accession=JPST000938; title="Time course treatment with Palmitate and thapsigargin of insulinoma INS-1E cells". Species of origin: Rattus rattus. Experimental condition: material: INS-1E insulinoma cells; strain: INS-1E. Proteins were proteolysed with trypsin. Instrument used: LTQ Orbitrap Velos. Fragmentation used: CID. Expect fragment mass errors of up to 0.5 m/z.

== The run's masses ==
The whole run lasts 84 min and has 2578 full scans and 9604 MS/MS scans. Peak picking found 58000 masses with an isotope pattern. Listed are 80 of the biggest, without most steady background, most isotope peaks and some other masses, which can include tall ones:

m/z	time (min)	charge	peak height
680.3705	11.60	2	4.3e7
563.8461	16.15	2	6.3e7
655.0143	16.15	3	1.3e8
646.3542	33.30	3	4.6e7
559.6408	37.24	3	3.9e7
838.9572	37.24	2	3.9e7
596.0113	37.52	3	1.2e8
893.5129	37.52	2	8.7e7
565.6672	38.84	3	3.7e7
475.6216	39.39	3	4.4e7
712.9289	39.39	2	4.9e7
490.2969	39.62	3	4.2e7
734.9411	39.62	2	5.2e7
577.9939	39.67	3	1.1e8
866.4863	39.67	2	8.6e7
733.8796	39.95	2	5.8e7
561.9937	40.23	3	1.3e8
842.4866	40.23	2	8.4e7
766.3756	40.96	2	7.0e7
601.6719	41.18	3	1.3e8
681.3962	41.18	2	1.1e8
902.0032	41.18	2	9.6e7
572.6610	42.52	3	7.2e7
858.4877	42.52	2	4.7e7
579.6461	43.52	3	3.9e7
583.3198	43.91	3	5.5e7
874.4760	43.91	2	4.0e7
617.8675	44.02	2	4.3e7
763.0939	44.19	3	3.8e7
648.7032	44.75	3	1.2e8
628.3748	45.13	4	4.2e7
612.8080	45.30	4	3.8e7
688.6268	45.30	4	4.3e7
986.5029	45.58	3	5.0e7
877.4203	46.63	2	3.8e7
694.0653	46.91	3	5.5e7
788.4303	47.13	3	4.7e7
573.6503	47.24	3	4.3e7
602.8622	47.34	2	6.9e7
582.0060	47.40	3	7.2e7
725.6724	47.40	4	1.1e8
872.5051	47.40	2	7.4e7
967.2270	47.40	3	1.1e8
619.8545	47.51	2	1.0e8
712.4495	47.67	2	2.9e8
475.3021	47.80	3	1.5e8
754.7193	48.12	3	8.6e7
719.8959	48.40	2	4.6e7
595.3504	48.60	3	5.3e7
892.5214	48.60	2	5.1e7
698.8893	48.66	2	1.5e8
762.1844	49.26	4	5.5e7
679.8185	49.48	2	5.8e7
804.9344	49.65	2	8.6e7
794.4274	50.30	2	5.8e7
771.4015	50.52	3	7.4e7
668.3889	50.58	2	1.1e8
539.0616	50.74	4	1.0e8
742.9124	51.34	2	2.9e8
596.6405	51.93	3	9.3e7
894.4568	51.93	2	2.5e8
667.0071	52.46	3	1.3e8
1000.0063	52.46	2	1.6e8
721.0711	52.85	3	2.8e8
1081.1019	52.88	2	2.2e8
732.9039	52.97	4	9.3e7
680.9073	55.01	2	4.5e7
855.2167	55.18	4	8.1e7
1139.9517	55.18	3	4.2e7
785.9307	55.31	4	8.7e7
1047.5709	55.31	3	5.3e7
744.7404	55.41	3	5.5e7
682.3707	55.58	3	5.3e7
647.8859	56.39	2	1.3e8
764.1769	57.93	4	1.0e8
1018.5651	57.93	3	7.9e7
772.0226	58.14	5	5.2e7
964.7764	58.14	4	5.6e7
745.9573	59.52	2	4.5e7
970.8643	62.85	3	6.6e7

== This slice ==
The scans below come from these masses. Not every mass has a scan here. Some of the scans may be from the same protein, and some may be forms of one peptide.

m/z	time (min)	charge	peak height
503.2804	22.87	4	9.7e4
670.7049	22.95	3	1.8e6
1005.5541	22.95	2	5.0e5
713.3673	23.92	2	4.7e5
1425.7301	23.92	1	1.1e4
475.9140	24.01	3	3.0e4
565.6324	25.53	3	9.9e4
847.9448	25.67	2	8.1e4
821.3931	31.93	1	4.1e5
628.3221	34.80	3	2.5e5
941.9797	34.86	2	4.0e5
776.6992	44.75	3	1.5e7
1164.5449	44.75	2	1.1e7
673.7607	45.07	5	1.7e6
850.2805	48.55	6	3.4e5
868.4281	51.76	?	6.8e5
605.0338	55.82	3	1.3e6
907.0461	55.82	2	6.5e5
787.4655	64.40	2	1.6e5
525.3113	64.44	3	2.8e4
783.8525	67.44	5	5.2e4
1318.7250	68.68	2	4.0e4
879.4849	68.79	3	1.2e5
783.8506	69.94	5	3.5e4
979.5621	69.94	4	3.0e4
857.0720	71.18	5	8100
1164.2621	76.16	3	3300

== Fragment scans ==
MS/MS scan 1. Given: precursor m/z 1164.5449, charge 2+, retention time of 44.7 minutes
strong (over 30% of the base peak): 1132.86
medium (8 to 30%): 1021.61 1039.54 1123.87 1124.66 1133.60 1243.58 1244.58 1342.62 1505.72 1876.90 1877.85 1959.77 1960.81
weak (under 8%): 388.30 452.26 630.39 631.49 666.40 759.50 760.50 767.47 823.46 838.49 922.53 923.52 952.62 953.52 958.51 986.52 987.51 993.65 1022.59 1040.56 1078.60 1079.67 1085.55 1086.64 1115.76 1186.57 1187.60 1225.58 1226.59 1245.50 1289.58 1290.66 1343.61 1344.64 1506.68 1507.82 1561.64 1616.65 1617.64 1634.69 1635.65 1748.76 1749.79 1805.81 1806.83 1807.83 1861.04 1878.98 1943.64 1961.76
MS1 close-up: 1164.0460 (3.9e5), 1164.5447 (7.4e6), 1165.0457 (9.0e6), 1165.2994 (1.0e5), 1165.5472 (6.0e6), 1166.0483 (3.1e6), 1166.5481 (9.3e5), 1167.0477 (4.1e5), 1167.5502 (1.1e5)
Proposed peptides: {"[+304.2054]-M[+15.9949]AGNEYVGFSNATFQSER": "very strong"}
From: Glutaminase kidney isoform, mitochondrial (Gls, P13264, Rattus norvegicus)
Annotated peaks: 452.26 [b_1] | 767.47 [y_6] | 823.46 [b_5] | 838.49 [y_7] | 952.62 [y_8] | 953.52 [y_8 M+1] | 958.51 [a_6] | 986.52 [b_6] | 987.51 [b_6 M+1] | 1021.61 [y_9-H2O] | 1022.59 [y_9-H2O M+1] | 1039.54 [y_9] | 1040.56 [y_9 M+1] | 1085.55 [b_7] | 1086.64 [b_7 M+1] | 1124.66 [b_8-H2O] | 1186.57 [y_10] | 1187.60 [y_10 M+1] | 1225.58 [y_11-H2O] | 1243.58 [y_11] | 1244.58 [y_11 M+1] | 1289.58 [b_9] | 1290.66 [b_9 M+1] | 1342.62 [y_12] | 1343.61 [y_12 M+1] | 1505.72 [y_13] | 1506.68 [y_13 M+1] | 1561.64 [b_12] | 1748.76 [y_15] | 1749.79 [y_15 M+1] | 1805.81 [y_16] | 1806.83 [y_16 M+1] | 1876.90 [y_17] | 1877.85 [y_17 M+1]

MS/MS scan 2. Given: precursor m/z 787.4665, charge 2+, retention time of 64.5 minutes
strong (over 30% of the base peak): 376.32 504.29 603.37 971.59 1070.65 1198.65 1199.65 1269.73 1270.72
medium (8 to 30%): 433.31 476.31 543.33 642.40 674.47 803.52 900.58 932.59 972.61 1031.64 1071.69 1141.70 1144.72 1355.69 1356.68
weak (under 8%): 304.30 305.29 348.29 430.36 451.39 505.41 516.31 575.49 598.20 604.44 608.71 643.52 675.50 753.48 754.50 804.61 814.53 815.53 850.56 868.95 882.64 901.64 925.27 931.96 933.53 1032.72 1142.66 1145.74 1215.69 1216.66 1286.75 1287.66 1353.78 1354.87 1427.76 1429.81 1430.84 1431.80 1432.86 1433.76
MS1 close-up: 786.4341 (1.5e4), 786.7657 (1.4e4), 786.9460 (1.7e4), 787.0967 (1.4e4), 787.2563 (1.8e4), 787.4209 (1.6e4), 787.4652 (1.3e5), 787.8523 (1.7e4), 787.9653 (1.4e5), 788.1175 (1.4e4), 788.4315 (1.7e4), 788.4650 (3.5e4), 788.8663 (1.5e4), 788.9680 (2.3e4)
Proposed peptides: {"[+304.2054]-AGAVAEEVLAAIR": "very strong"}
From: ATP-dependent translocase ABCB1 (Abcb1, P43245, Rattus norvegicus)
Annotated peaks: 348.29 [a_1] | 376.32 [b_1] | 430.36 [y_4] | 433.31 [b_2] | 476.31 [a_3] | 504.29 [b_3] | 505.41 [b_3 M+1] | 543.33 [y_5] | 575.49 [a_4] | 603.37 [b_4] | 604.44 [b_4 M+1] | 642.40 [y_6] | 643.52 [y_6 M+1] | 674.47 [b_5] | 675.50 [b_5 M+1] | 753.48 [y_7-H2O] | 803.52 [b_6] | 804.61 [b_6 M+1] | 882.64 [y_8-H2O] | 900.58 [y_8] | 901.64 [y_8 M+1] | 932.59 [b_7] | 933.53 [b_7 M+1] | 971.59 [y_9] | 972.61 [y_9 M+1] | 1031.64 [b_8] | 1032.72 [b_8 M+1] | 1070.65 [y_10] | 1071.69 [y_10 M+1] | 1141.70 [y_11] | 1142.66 [y_11 M+1] | 1144.72 [b_9] | 1145.74 [b_9 M+1] | 1198.65 [y_12] | 1199.65 [y_12 M+1] | 1215.69 [b_10] | 1216.66 [b_10 M+1] | 1286.75 [b_11] | 1287.66 [b_11 M+1]

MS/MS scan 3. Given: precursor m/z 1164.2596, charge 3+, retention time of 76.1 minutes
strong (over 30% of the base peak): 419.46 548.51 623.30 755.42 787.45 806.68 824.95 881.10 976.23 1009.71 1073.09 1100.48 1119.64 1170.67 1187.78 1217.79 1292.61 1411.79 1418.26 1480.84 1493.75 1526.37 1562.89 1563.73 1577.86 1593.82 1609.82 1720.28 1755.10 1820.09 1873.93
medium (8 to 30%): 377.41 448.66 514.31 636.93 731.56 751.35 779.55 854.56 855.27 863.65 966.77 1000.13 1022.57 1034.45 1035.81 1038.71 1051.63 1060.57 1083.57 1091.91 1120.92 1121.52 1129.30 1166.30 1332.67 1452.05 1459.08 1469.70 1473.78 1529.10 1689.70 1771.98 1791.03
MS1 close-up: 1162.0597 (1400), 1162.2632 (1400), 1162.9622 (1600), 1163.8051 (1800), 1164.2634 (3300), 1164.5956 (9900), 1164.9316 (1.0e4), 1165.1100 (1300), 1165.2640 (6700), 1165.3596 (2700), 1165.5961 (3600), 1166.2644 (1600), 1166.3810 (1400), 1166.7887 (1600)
Proposed peptides: none found

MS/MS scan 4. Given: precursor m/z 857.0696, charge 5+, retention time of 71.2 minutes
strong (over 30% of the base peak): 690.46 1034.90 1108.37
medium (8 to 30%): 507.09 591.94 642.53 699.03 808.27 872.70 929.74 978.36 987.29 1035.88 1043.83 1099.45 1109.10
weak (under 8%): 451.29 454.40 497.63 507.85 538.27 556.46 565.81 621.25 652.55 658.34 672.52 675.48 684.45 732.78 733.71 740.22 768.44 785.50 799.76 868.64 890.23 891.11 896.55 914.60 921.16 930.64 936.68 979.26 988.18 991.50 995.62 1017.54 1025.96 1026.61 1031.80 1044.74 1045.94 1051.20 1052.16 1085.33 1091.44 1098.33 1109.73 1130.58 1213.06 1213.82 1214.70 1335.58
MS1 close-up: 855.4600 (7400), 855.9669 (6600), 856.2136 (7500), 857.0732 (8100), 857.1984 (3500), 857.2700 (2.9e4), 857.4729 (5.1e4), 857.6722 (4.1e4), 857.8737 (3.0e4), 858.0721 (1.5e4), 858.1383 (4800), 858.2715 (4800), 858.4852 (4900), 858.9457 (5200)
Proposed peptides: no reliable match

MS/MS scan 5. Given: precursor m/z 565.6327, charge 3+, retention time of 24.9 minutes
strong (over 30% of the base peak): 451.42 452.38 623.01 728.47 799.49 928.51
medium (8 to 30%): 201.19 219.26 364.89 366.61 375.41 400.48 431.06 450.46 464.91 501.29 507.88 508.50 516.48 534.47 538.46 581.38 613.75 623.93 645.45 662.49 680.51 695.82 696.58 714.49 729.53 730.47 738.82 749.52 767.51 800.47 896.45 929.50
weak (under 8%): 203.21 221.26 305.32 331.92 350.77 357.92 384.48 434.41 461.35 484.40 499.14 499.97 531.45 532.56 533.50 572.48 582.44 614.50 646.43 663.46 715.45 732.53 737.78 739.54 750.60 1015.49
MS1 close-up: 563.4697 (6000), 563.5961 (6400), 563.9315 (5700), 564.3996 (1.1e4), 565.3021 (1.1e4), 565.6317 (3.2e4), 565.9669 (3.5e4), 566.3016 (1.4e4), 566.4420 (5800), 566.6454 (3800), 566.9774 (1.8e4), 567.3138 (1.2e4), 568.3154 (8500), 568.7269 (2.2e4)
Proposed peptides: {"[+304.2054]-M[+15.9949]EFAESQTK[+304.2054]": "very strong"}
From: Pre-mRNA-splicing factor CWC22 homolog (LOC134479416, A0ABK0LKE9, Rattus norvegicus)
Annotated peaks: 364.89 [b_3++] | 375.41 [y_4-H2O++] | 384.48 [y_4++] | 400.48 [b_4++] | 434.41 [y_1-NH3] | 451.42 [y_1] | 464.91 [b_5++] | 484.40 [y_6++] | 508.50 [b_6++] | 534.47 [y_2-H2O] | 572.48 [b_7++] | 581.38 [b_2] | 582.44 [b_2 M+1] | 623.01 [b_8++] | 662.49 [y_3-H2O] | 680.51 [y_3] | 728.47 [b_3] | 729.53 [b_3 M+1] | 749.52 [y_4-H2O] | 750.60 [y_4-H2O M+1] | 767.51 [y_4] | 799.49 [b_4] | 800.47 [b_4 M+1] | 896.45 [y_5] | 928.51 [b_5] | 929.50 [b_5 M+1] | 1015.49 [b_6]

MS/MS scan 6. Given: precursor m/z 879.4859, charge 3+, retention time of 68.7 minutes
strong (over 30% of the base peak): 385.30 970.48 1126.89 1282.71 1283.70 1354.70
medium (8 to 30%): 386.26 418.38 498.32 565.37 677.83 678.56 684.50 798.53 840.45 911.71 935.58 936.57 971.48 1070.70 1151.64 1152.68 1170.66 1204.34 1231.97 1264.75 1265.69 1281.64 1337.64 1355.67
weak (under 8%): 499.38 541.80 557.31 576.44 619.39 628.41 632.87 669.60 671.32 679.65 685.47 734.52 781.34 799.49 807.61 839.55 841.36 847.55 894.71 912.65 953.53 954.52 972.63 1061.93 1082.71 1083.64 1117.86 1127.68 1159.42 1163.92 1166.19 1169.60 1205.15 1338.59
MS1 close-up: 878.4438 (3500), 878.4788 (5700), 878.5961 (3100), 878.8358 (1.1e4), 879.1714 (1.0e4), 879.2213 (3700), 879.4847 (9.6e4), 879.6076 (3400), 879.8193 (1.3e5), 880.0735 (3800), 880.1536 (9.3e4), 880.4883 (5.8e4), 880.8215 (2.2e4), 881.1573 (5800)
Proposed peptides: {"[+304.2054]-LFLEQFSIPSC[+57.0215]VLNGELPLR": "very strong"}
From: Probable ATP-dependent RNA helicase DDX56 (Ddx56, A0A0G2K0E0, Rattus norvegicus)
Annotated peaks: 385.30 [y_3] | 386.26 [y_3 M+1] | 418.38 [b_1] | 498.32 [y_4] | 499.38 [y_4 M+1] | 565.37 [b_2] | 677.83 [y_12++] | 678.56 [b_3] | 679.65 [b_3 M+1] | 684.50 [y_6] | 685.47 [y_6 M+1] | 798.53 [y_7] | 799.49 [y_7 M+1] | 807.61 [b_4] | 911.71 [y_8] | 912.65 [y_8 M+1] | 935.58 [b_5] | 936.57 [b_5 M+1] | 1082.71 [b_6] | 1126.89 [b_17++] | 1151.64 [b_7-H2O] | 1152.68 [b_7-H2O M+1] | 1166.19 [b_18-H2O++] | 1169.60 [b_7] | 1170.66 [y_10] | 1231.97 [b_19++] | 1264.75 [b_8-H2O] | 1265.69 [b_8-NH3] | 1282.71 [b_8] | 1283.70 [b_8 M+1] | 1337.64 [y_12-NH3] | 1338.59 [y_12-NH3 M+1] | 1354.70 [y_12] | 1355.67 [y_12 M+1]

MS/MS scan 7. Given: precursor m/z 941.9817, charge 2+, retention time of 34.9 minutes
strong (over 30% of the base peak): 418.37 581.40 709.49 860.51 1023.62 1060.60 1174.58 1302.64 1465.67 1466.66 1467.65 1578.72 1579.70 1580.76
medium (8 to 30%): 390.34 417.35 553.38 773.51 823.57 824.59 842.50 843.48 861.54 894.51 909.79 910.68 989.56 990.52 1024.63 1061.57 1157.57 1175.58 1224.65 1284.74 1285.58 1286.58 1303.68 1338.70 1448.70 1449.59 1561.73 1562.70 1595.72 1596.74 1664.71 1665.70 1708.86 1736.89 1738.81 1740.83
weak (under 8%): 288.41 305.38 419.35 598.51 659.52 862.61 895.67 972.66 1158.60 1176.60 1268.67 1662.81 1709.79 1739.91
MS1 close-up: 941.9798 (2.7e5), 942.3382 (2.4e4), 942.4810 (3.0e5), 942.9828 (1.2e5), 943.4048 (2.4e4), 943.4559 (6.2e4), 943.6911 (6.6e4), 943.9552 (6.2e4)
Proposed peptides: {"[+304.2054]-LYQNAESNNQELR": "very strong"}
From: Angiogenic factor with G patch and FHA domains 1 (Aggf1, A6I4Y9, Rattus norvegicus)
Annotated peaks: 288.41 [y_2] | 390.34 [a_1] | 417.35 [y_3] | 418.37 [b_1] | 419.35 [b_1 M+1] | 553.38 [a_2] | 581.40 [b_2] | 659.52 [y_5] | 709.49 [b_3] | 773.51 [y_6] | 823.57 [b_4] | 824.59 [b_4 M+1] | 842.50 [y_7-H2O] | 843.48 [y_7-NH3] | 860.51 [y_7] | 861.54 [y_7 M+1] | 894.51 [b_5] | 895.67 [b_5 M+1] | 989.56 [y_8] | 990.52 [y_8 M+1] | 1023.62 [b_6] | 1024.63 [b_6 M+1] | 1060.60 [y_9] | 1061.57 [y_9 M+1] | 1157.57 [y_10-NH3] | 1158.60 [y_10-NH3 M+1] | 1174.58 [y_10] | 1175.58 [y_10 M+1] | 1224.65 [b_8] | 1284.74 [y_11-H2O] | 1285.58 [y_11-NH3] | 1286.58 [y_11-NH3 M+1] | 1302.64 [y_11] | 1303.68 [y_11 M+1] | 1338.70 [b_9] | 1448.70 [y_12-NH3 or b_10-H2O] | 1465.67 [y_12] | 1466.66 [y_12 M+1] | 1595.72 [b_11] | 1596.74 [b_11 M+1] | 1708.86 [b_12] | 1709.79 [b_12 M+1]

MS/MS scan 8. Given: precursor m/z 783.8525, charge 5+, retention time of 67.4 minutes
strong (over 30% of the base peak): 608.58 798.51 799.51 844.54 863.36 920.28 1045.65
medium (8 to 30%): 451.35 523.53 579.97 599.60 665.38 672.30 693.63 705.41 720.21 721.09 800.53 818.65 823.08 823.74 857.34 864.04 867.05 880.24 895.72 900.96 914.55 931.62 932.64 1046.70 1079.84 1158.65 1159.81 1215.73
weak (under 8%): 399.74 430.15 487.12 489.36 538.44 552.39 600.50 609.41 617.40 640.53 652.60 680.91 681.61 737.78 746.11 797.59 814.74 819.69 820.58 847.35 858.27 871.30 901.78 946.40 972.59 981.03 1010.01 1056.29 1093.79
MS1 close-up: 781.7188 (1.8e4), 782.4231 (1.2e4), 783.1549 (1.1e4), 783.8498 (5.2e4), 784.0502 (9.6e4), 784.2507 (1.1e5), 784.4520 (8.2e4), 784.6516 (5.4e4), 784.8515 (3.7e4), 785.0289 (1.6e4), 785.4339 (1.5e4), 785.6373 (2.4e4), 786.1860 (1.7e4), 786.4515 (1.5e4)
Proposed peptides: {"[+304.2054]-AITDIINIGIGGSDLGPLM[+15.9949]VTEALK[+304.2054]PYSK[+304.2054]": "very strong"}
From: Glucose-6-phosphate isomerase (Gpi, Q6P6V0, Rattus norvegicus)
Annotated peaks: 399.74 [y_4++] | 451.35 [y_1] | 489.36 [b_2] | 523.53 [b_7++] | 538.44 [y_2] | 579.97 [b_8++] | 608.58 [b_9++] | 693.63 [b_11++] | 705.41 [b_4] | 720.21 [y_14+++] | 798.51 [y_4] | 799.51 [y_4 M+1] | 818.65 [b_5] | 819.69 [b_5 M+1] | 823.08 [b_14++ or y_9++] | 844.54 [y_18+++] | 863.36 [y_19+++] | 900.96 [y_20+++] | 920.28 [y_21+++] | 931.62 [b_6] | 1045.65 [b_7] | 1046.70 [b_7 M+1] | 1079.84 [y_14++] | 1158.65 [b_8] | 1159.81 [b_8 M+1] | 1215.73 [b_9]

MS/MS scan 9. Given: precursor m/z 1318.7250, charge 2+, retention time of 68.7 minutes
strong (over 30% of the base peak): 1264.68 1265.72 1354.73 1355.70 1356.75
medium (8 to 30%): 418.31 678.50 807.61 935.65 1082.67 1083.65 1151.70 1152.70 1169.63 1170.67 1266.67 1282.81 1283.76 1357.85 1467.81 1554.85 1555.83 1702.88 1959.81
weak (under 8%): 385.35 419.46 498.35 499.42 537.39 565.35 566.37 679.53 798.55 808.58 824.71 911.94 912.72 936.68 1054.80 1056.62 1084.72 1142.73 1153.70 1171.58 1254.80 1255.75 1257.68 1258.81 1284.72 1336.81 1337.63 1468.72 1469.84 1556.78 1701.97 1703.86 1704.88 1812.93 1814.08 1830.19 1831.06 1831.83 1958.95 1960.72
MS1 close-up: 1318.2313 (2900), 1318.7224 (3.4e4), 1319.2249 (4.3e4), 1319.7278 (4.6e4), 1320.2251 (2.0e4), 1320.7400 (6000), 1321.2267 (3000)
The same neutral mass as scan 6, in a different charge state and at about the same time. Shared peaks include scan 6's b_6, b_7, b_8, y_3, y_4, y_7, y_10 and y_12.
Proposed peptides: {"[+304.2054]-LFLEQFSIPSC[+57.0215]VLNGELPLR": "very strong"}
From: Probable ATP-dependent RNA helicase DDX56 (Ddx56, A0A0G2K0E0, Rattus norvegicus)
Annotated peaks: 385.35 [y_3] | 418.31 [b_1] | 419.46 [b_1 M+1] | 498.35 [y_4] | 499.42 [y_4 M+1] | 537.39 [a_2] | 565.35 [b_2] | 678.50 [b_3] | 679.53 [b_3 M+1] | 798.55 [y_7] | 807.61 [b_4] | 808.58 [b_4 M+1] | 935.65 [b_5] | 936.68 [b_5 M+1] | 1054.80 [a_6] | 1082.67 [b_6] | 1151.70 [b_7-H2O] | 1152.70 [b_7-NH3 or y_10-H2O] | 1169.63 [b_7] | 1170.67 [y_10] | 1171.58 [y_10 M+1] | 1254.80 [a_8] | 1257.68 [y_11] | 1264.68 [b_8-H2O] | 1265.72 [b_8-H2O M+1] | 1282.81 [b_8] | 1336.81 [y_12-H2O] | 1337.63 [y_12-NH3] | 1354.73 [y_12] | 1467.81 [y_13] | 1468.72 [y_13 M+1] | 1554.85 [y_14] | 1701.97 [y_15] | 1812.93 [y_16-NH3] | 1814.08 [y_16-NH3 M+1] | 1958.95 [y_17]

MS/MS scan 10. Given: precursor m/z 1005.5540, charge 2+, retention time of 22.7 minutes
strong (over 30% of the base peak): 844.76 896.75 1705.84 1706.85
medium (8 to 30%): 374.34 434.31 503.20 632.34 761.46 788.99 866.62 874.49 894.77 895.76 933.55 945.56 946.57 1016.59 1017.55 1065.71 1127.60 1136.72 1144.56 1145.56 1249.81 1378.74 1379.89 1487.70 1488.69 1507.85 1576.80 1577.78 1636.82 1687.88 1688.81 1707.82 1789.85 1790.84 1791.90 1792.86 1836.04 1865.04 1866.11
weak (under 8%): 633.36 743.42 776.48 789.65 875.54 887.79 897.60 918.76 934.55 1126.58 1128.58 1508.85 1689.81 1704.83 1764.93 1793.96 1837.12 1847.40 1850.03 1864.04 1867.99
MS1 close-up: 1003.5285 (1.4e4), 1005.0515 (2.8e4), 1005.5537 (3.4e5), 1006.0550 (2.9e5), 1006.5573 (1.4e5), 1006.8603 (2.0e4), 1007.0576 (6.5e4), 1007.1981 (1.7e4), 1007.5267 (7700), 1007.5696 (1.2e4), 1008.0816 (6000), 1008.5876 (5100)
Proposed peptides: {"[+304.2054]-EK[+304.2054]QAALEEEQAR": "very strong"}
From: Phosphatidylinositol-binding clathrin assembly protein (Picalm, O55012, Rattus norvegicus)
Annotated peaks: 374.34 [y_3] | 434.31 [b_1] | 503.20 [y_4] | 632.34 [y_5] | 633.36 [y_5 M+1] | 743.42 [y_6-H2O] | 761.46 [y_6] | 788.99 [y_11++] | 866.62 [b_2] | 874.49 [y_7] | 875.54 [y_7 M+1] | 918.76 [b_11++] | 945.56 [y_8] | 946.57 [y_8 M+1] | 1016.59 [y_9] | 1017.55 [y_9 M+1] | 1065.71 [b_4] | 1126.58 [y_10-H2O] | 1127.60 [y_10-NH3] | 1128.58 [y_10-NH3 M+1] | 1136.72 [b_5] | 1144.56 [y_10] | 1145.56 [y_10 M+1] | 1249.81 [b_6] | 1378.74 [b_7] | 1379.89 [b_7 M+1] | 1507.85 [b_8] | 1508.85 [b_8 M+1] | 1576.80 [y_11] | 1577.78 [y_11 M+1] | 1636.82 [b_9] | 1764.93 [b_10] | 1836.04 [b_11] | 1837.12 [b_11 M+1]

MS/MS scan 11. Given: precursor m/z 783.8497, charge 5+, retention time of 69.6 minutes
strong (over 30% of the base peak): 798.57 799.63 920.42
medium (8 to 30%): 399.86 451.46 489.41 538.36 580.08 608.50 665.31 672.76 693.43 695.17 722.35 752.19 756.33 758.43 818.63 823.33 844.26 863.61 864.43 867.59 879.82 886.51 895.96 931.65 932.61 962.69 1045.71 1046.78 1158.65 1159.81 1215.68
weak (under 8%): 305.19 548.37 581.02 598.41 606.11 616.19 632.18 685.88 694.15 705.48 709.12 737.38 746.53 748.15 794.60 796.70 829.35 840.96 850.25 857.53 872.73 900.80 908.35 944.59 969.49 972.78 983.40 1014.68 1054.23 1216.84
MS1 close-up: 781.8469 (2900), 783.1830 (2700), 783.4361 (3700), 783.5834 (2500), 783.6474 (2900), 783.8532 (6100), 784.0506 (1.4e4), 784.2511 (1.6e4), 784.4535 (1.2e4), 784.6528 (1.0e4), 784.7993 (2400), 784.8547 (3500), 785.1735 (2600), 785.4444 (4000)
Same precursor as scan 8, but 2 min later. The peaks in common include that scan's b_8, b_8++, b_9, y_1, y_2, y_4, y_4++ and y_18+++.
Proposed peptides: {"[+304.2054]-AITDIINIGIGGSDLGPLM[+15.9949]VTEALK[+304.2054]PYSK[+304.2054]": "very strong"}
From: Glucose-6-phosphate isomerase (Gpi, Q6P6V0, Rattus norvegicus)
Annotated peaks: 399.86 [y_4++] | 451.46 [y_1] | 489.41 [b_2] | 538.36 [y_2] | 580.08 [b_8++] | 616.19 [y_5++] | 672.76 [y_6++] | 705.48 [b_4] | 798.57 [y_4] | 799.63 [y_4 M+1] | 818.63 [b_5] | 823.33 [b_14++ or y_9++] | 844.26 [y_18+++] | 863.61 [y_19+++ or y_10-H2O++] | 872.73 [y_10++] | 879.82 [b_15++] | 908.35 [b_16++] | 931.65 [b_6] | 932.61 [b_6 M+1] | 1045.71 [b_7] | 1046.78 [b_7 M+1] | 1158.65 [b_8] | 1215.68 [b_9] | 1216.84 [b_9 M+1]

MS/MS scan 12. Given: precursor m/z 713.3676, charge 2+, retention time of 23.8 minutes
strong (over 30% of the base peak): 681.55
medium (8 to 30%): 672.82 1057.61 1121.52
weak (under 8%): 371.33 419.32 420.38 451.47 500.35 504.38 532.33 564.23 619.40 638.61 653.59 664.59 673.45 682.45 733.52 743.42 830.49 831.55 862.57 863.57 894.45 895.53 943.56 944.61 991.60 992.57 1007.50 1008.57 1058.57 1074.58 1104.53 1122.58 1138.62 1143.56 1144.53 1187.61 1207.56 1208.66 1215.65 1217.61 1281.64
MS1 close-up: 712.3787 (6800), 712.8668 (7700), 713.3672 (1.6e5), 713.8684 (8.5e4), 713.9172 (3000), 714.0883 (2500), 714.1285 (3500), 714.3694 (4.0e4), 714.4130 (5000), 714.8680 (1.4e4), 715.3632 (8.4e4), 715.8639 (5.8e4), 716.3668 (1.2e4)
Proposed peptides: {"[+304.2054]-NLSNEEM[+15.9949]IR": "strong"}
From: Transcription elongation factor A protein-like 1 (Tceal1, Q5PPP3, Rattus norvegicus)
Annotated peaks: 419.32 [b_1] | 420.38 [b_1 M+1] | 532.33 [b_2] | 564.23 [y_4] | 862.57 [b_5] | 863.57 [b_5 M+1] | 894.45 [y_7] | 895.53 [y_7 M+1] | 991.60 [b_6] | 992.57 [b_6 M+1] | 1007.50 [y_8] | 1008.57 [y_8 M+1] | 1121.52 [b_7-NH3] | 1122.58 [b_7-NH3 M+1]

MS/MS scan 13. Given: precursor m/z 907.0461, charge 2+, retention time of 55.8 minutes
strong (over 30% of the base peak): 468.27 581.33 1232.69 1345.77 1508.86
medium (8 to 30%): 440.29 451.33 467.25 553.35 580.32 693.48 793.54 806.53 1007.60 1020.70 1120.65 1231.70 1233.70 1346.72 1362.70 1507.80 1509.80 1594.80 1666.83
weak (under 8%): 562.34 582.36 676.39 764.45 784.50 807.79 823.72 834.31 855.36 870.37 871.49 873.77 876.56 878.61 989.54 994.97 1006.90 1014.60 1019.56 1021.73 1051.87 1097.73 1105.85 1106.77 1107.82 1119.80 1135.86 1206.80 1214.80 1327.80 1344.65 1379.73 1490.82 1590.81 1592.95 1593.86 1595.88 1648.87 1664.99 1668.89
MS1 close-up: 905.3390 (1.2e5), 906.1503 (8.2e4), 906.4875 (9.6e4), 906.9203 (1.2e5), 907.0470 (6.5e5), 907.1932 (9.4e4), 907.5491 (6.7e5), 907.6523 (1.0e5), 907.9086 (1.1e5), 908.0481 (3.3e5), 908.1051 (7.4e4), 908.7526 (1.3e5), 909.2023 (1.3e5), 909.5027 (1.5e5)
Proposed peptides: {"[+304.2054]-YLPDTLLLEK[+304.2054]": "very strong"}
From: Catechol O-methyltransferase (Comt, P22734, Rattus norvegicus)
Annotated peaks: 440.29 [a_1] | 451.33 [y_1] | 468.27 [b_1] | 553.35 [a_2] | 562.34 [y_2-H2O] | 580.32 [y_2] | 581.33 [b_2] | 582.36 [b_2 M+1] | 676.39 [y_3-NH3] | 693.48 [y_3] | 793.54 [b_4] | 806.53 [y_4] | 876.56 [b_5-H2O] | 989.54 [b_6-H2O] | 1007.60 [b_6] | 1020.70 [y_6] | 1021.73 [y_6 M+1] | 1120.65 [b_7] | 1214.80 [y_8-H2O] | 1232.69 [y_8] | 1327.80 [y_9-H2O] | 1345.77 [y_9] | 1346.72 [y_9 M+1] | 1362.70 [b_9]

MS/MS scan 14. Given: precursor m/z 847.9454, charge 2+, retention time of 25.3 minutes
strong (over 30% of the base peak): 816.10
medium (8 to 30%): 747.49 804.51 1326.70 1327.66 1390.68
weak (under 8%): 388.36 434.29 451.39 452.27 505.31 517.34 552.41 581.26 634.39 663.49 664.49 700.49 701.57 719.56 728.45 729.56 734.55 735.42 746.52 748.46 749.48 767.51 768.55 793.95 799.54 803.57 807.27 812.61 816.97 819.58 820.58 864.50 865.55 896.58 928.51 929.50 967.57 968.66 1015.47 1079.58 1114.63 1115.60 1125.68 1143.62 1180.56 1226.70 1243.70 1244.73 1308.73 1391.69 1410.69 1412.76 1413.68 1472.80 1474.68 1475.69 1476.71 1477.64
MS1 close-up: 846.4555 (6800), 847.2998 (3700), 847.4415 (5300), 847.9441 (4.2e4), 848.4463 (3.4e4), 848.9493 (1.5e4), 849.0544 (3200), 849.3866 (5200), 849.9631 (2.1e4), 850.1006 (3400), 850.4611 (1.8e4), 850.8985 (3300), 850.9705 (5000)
Same neutral mass as scan 5, in a different charge state and at about the same time. Recurring here: scan 5's b_2, b_3, b_4, b_5, y_1, y_4 and y_5.
Proposed peptides: {"[+304.2054]-M[+15.9949]EFAESQTK[+304.2054]": "very strong"}
From: Pre-mRNA-splicing factor CWC22 homolog (LOC134479416, A0ABK0LKE9, Rattus norvegicus)
Annotated peaks: 434.29 [y_1-NH3] | 451.39 [y_1] | 452.27 [b_1] | 552.41 [y_2] | 581.26 [b_2] | 728.45 [b_3] | 767.51 [y_4] | 768.55 [y_4 M+1] | 799.54 [b_4] | 896.58 [y_5] | 928.51 [b_5] | 929.50 [b_5 M+1] | 967.57 [y_6] | 968.66 [y_6 M+1] | 1114.63 [y_7] | 1143.62 [b_7] | 1243.70 [y_8]

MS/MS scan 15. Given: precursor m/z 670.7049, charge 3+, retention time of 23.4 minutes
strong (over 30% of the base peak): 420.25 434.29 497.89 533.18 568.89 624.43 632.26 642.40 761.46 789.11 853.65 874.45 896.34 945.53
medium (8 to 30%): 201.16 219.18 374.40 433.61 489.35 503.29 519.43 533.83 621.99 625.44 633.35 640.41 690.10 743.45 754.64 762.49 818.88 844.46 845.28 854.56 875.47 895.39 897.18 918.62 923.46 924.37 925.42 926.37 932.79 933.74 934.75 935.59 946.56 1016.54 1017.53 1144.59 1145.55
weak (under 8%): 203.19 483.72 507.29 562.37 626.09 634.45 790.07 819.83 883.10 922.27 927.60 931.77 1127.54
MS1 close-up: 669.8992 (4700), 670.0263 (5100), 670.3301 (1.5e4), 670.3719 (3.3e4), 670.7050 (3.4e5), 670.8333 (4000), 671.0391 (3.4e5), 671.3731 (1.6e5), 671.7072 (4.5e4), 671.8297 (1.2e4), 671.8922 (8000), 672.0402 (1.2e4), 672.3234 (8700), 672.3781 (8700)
The same neutral mass as scan 10, in a different charge state. The peaks in common include that scan's y_4, y_5, y_6, y_7, y_8, y_9, y_10 and y_11++.
Proposed peptides: {"[+304.2054]-EK[+304.2054]QAALEEEQAR": "very strong"}
From: Phosphatidylinositol-binding clathrin assembly protein (Picalm, O55012, Rattus norvegicus)
Annotated peaks: 434.29 [b_1] | 497.89 [b_3++] | 503.29 [y_4] | 568.89 [b_5++] | 632.26 [y_5] | 633.35 [y_5 M+1] | 690.10 [b_7++] | 754.64 [b_8++] | 761.46 [y_6] | 762.49 [y_6 M+1] | 789.11 [y_11++] | 818.88 [b_9++] | 874.45 [y_7] | 875.47 [y_7 M+1] | 883.10 [b_10++] | 918.62 [b_11++] | 945.53 [y_8] | 946.56 [y_8 M+1] | 1016.54 [y_9] | 1017.53 [y_9 M+1] | 1127.54 [y_10-NH3] | 1144.59 [y_10] | 1145.55 [y_10 M+1]

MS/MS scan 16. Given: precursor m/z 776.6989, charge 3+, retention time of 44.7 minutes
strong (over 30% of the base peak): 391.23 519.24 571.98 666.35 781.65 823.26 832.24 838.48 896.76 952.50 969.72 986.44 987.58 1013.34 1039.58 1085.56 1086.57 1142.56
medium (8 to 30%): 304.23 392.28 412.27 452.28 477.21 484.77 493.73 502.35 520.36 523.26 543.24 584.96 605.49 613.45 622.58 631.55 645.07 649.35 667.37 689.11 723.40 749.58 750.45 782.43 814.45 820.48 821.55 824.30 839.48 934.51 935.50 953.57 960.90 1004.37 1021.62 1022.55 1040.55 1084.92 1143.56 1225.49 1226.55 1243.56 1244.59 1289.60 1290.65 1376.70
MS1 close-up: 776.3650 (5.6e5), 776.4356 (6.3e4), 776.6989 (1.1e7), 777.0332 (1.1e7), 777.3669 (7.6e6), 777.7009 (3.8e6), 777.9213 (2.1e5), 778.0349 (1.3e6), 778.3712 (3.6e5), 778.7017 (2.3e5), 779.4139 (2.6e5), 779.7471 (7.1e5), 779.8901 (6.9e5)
The same neutral mass as scan 1, in a different charge state and at about the same time. Shared peaks include scan 1's b_1, b_6, b_7, b_9, y_7, y_8, y_9 and y_11.
Proposed peptides: {"[+304.2054]-M[+15.9949]AGNEYVGFSNATFQSER": "very strong"}
From: Glutaminase kidney isoform, mitochondrial (Gls, P13264, Rattus norvegicus)
Annotated peaks: 304.23 [y_2] | 391.23 [y_3] | 392.28 [y_3 M+1] | 452.28 [b_1] | 519.24 [y_4] | 523.26 [b_2] | 571.98 [b_8++] | 584.96 [y_10-H2O++] | 613.45 [y_11-H2O++] | 622.58 [y_11++] | 649.35 [y_5-NH3] | 666.35 [y_5] | 667.37 [y_5 M+1] | 689.11 [b_10++] | 781.65 [b_12++] | 832.24 [b_13++] | 838.48 [y_7] | 839.48 [y_7 M+1] | 934.51 [y_8-H2O] | 952.50 [y_8] | 953.57 [y_8 M+1] | 969.72 [b_15++] | 986.44 [b_6] | 987.58 [b_6 M+1] | 1013.34 [b_16++] | 1039.58 [y_9] | 1040.55 [y_9 M+1] | 1085.56 [b_7] | 1086.57 [b_7 M+1] | 1142.56 [b_8] | 1143.56 [b_8 M+1] | 1226.55 [y_11-NH3] | 1243.56 [y_11] | 1289.60 [b_9] | 1290.65 [b_9 M+1] | 1376.70 [b_10]

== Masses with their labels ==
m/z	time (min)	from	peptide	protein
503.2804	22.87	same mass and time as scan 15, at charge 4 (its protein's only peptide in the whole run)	[+304.2054]-EK[+304.2054]QAALEEEQAR	Picalm (rests on one peptide)
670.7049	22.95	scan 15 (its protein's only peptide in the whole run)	[+304.2054]-EK[+304.2054]QAALEEEQAR	Picalm (rests on one peptide)
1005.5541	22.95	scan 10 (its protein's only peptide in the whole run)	[+304.2054]-EK[+304.2054]QAALEEEQAR	Picalm (rests on one peptide)
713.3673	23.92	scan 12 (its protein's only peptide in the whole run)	[+304.2054]-NLSNEEM[+15.9949]IR	Tceal1 (rests on one peptide)
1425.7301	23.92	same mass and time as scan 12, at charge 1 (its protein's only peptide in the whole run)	[+304.2054]-NLSNEEM[+15.9949]IR	Tceal1 (rests on one peptide)
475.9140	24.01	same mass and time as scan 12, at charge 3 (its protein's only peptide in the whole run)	[+304.2054]-NLSNEEM[+15.9949]IR	Tceal1 (rests on one peptide)
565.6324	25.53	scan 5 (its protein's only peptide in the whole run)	[+304.2054]-M[+15.9949]EFAESQTK[+304.2054]	Pre-mRNA-splicing factor CWC22 homolog (A0ABK0LKE9) (rests on one peptide)
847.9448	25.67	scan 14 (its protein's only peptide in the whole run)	[+304.2054]-M[+15.9949]EFAESQTK[+304.2054]	Pre-mRNA-splicing factor CWC22 homolog (A0ABK0LKE9) (rests on one peptide)
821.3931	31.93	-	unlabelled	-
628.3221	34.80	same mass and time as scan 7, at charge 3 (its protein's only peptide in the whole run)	[+304.2054]-LYQNAESNNQELR	Aggf1 (rests on one peptide)
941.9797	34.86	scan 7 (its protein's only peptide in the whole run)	[+304.2054]-LYQNAESNNQELR	Aggf1 (rests on one peptide)
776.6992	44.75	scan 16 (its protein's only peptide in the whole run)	[+304.2054]-M[+15.9949]AGNEYVGFSNATFQSER	Gls (rests on one peptide)
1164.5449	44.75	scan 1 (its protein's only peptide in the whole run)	[+304.2054]-M[+15.9949]AGNEYVGFSNATFQSER	Gls (rests on one peptide)
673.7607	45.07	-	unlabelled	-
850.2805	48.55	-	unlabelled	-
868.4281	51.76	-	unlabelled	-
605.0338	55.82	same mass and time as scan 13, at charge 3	[+304.2054]-YLPDTLLLEK[+304.2054]	Comt
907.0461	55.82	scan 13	[+304.2054]-YLPDTLLLEK[+304.2054]	Comt
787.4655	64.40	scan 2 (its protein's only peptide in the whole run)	[+304.2054]-AGAVAEEVLAAIR	Abcb1 (rests on one peptide)
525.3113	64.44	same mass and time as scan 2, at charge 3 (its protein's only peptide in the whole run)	[+304.2054]-AGAVAEEVLAAIR	Abcb1 (rests on one peptide)
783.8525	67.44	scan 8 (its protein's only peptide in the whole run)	[+304.2054]-AITDIINIGIGGSDLGPLM[+15.9949]VTEALK[+304.2054]PYSK[+304.2054]	Gpi (rests on one peptide)
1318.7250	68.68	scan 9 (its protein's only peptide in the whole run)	[+304.2054]-LFLEQFSIPSC[+57.0215]VLNGELPLR	Ddx56 (rests on one peptide)
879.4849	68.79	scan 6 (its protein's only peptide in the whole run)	[+304.2054]-LFLEQFSIPSC[+57.0215]VLNGELPLR	Ddx56 (rests on one peptide)
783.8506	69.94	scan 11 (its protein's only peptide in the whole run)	[+304.2054]-AITDIINIGIGGSDLGPLM[+15.9949]VTEALK[+304.2054]PYSK[+304.2054]	Gpi (rests on one peptide)
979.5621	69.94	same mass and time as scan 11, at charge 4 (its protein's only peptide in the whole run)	[+304.2054]-AITDIINIGIGGSDLGPLM[+15.9949]VTEALK[+304.2054]PYSK[+304.2054]	Gpi (rests on one peptide)
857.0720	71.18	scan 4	unlabelled	-
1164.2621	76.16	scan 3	unlabelled	-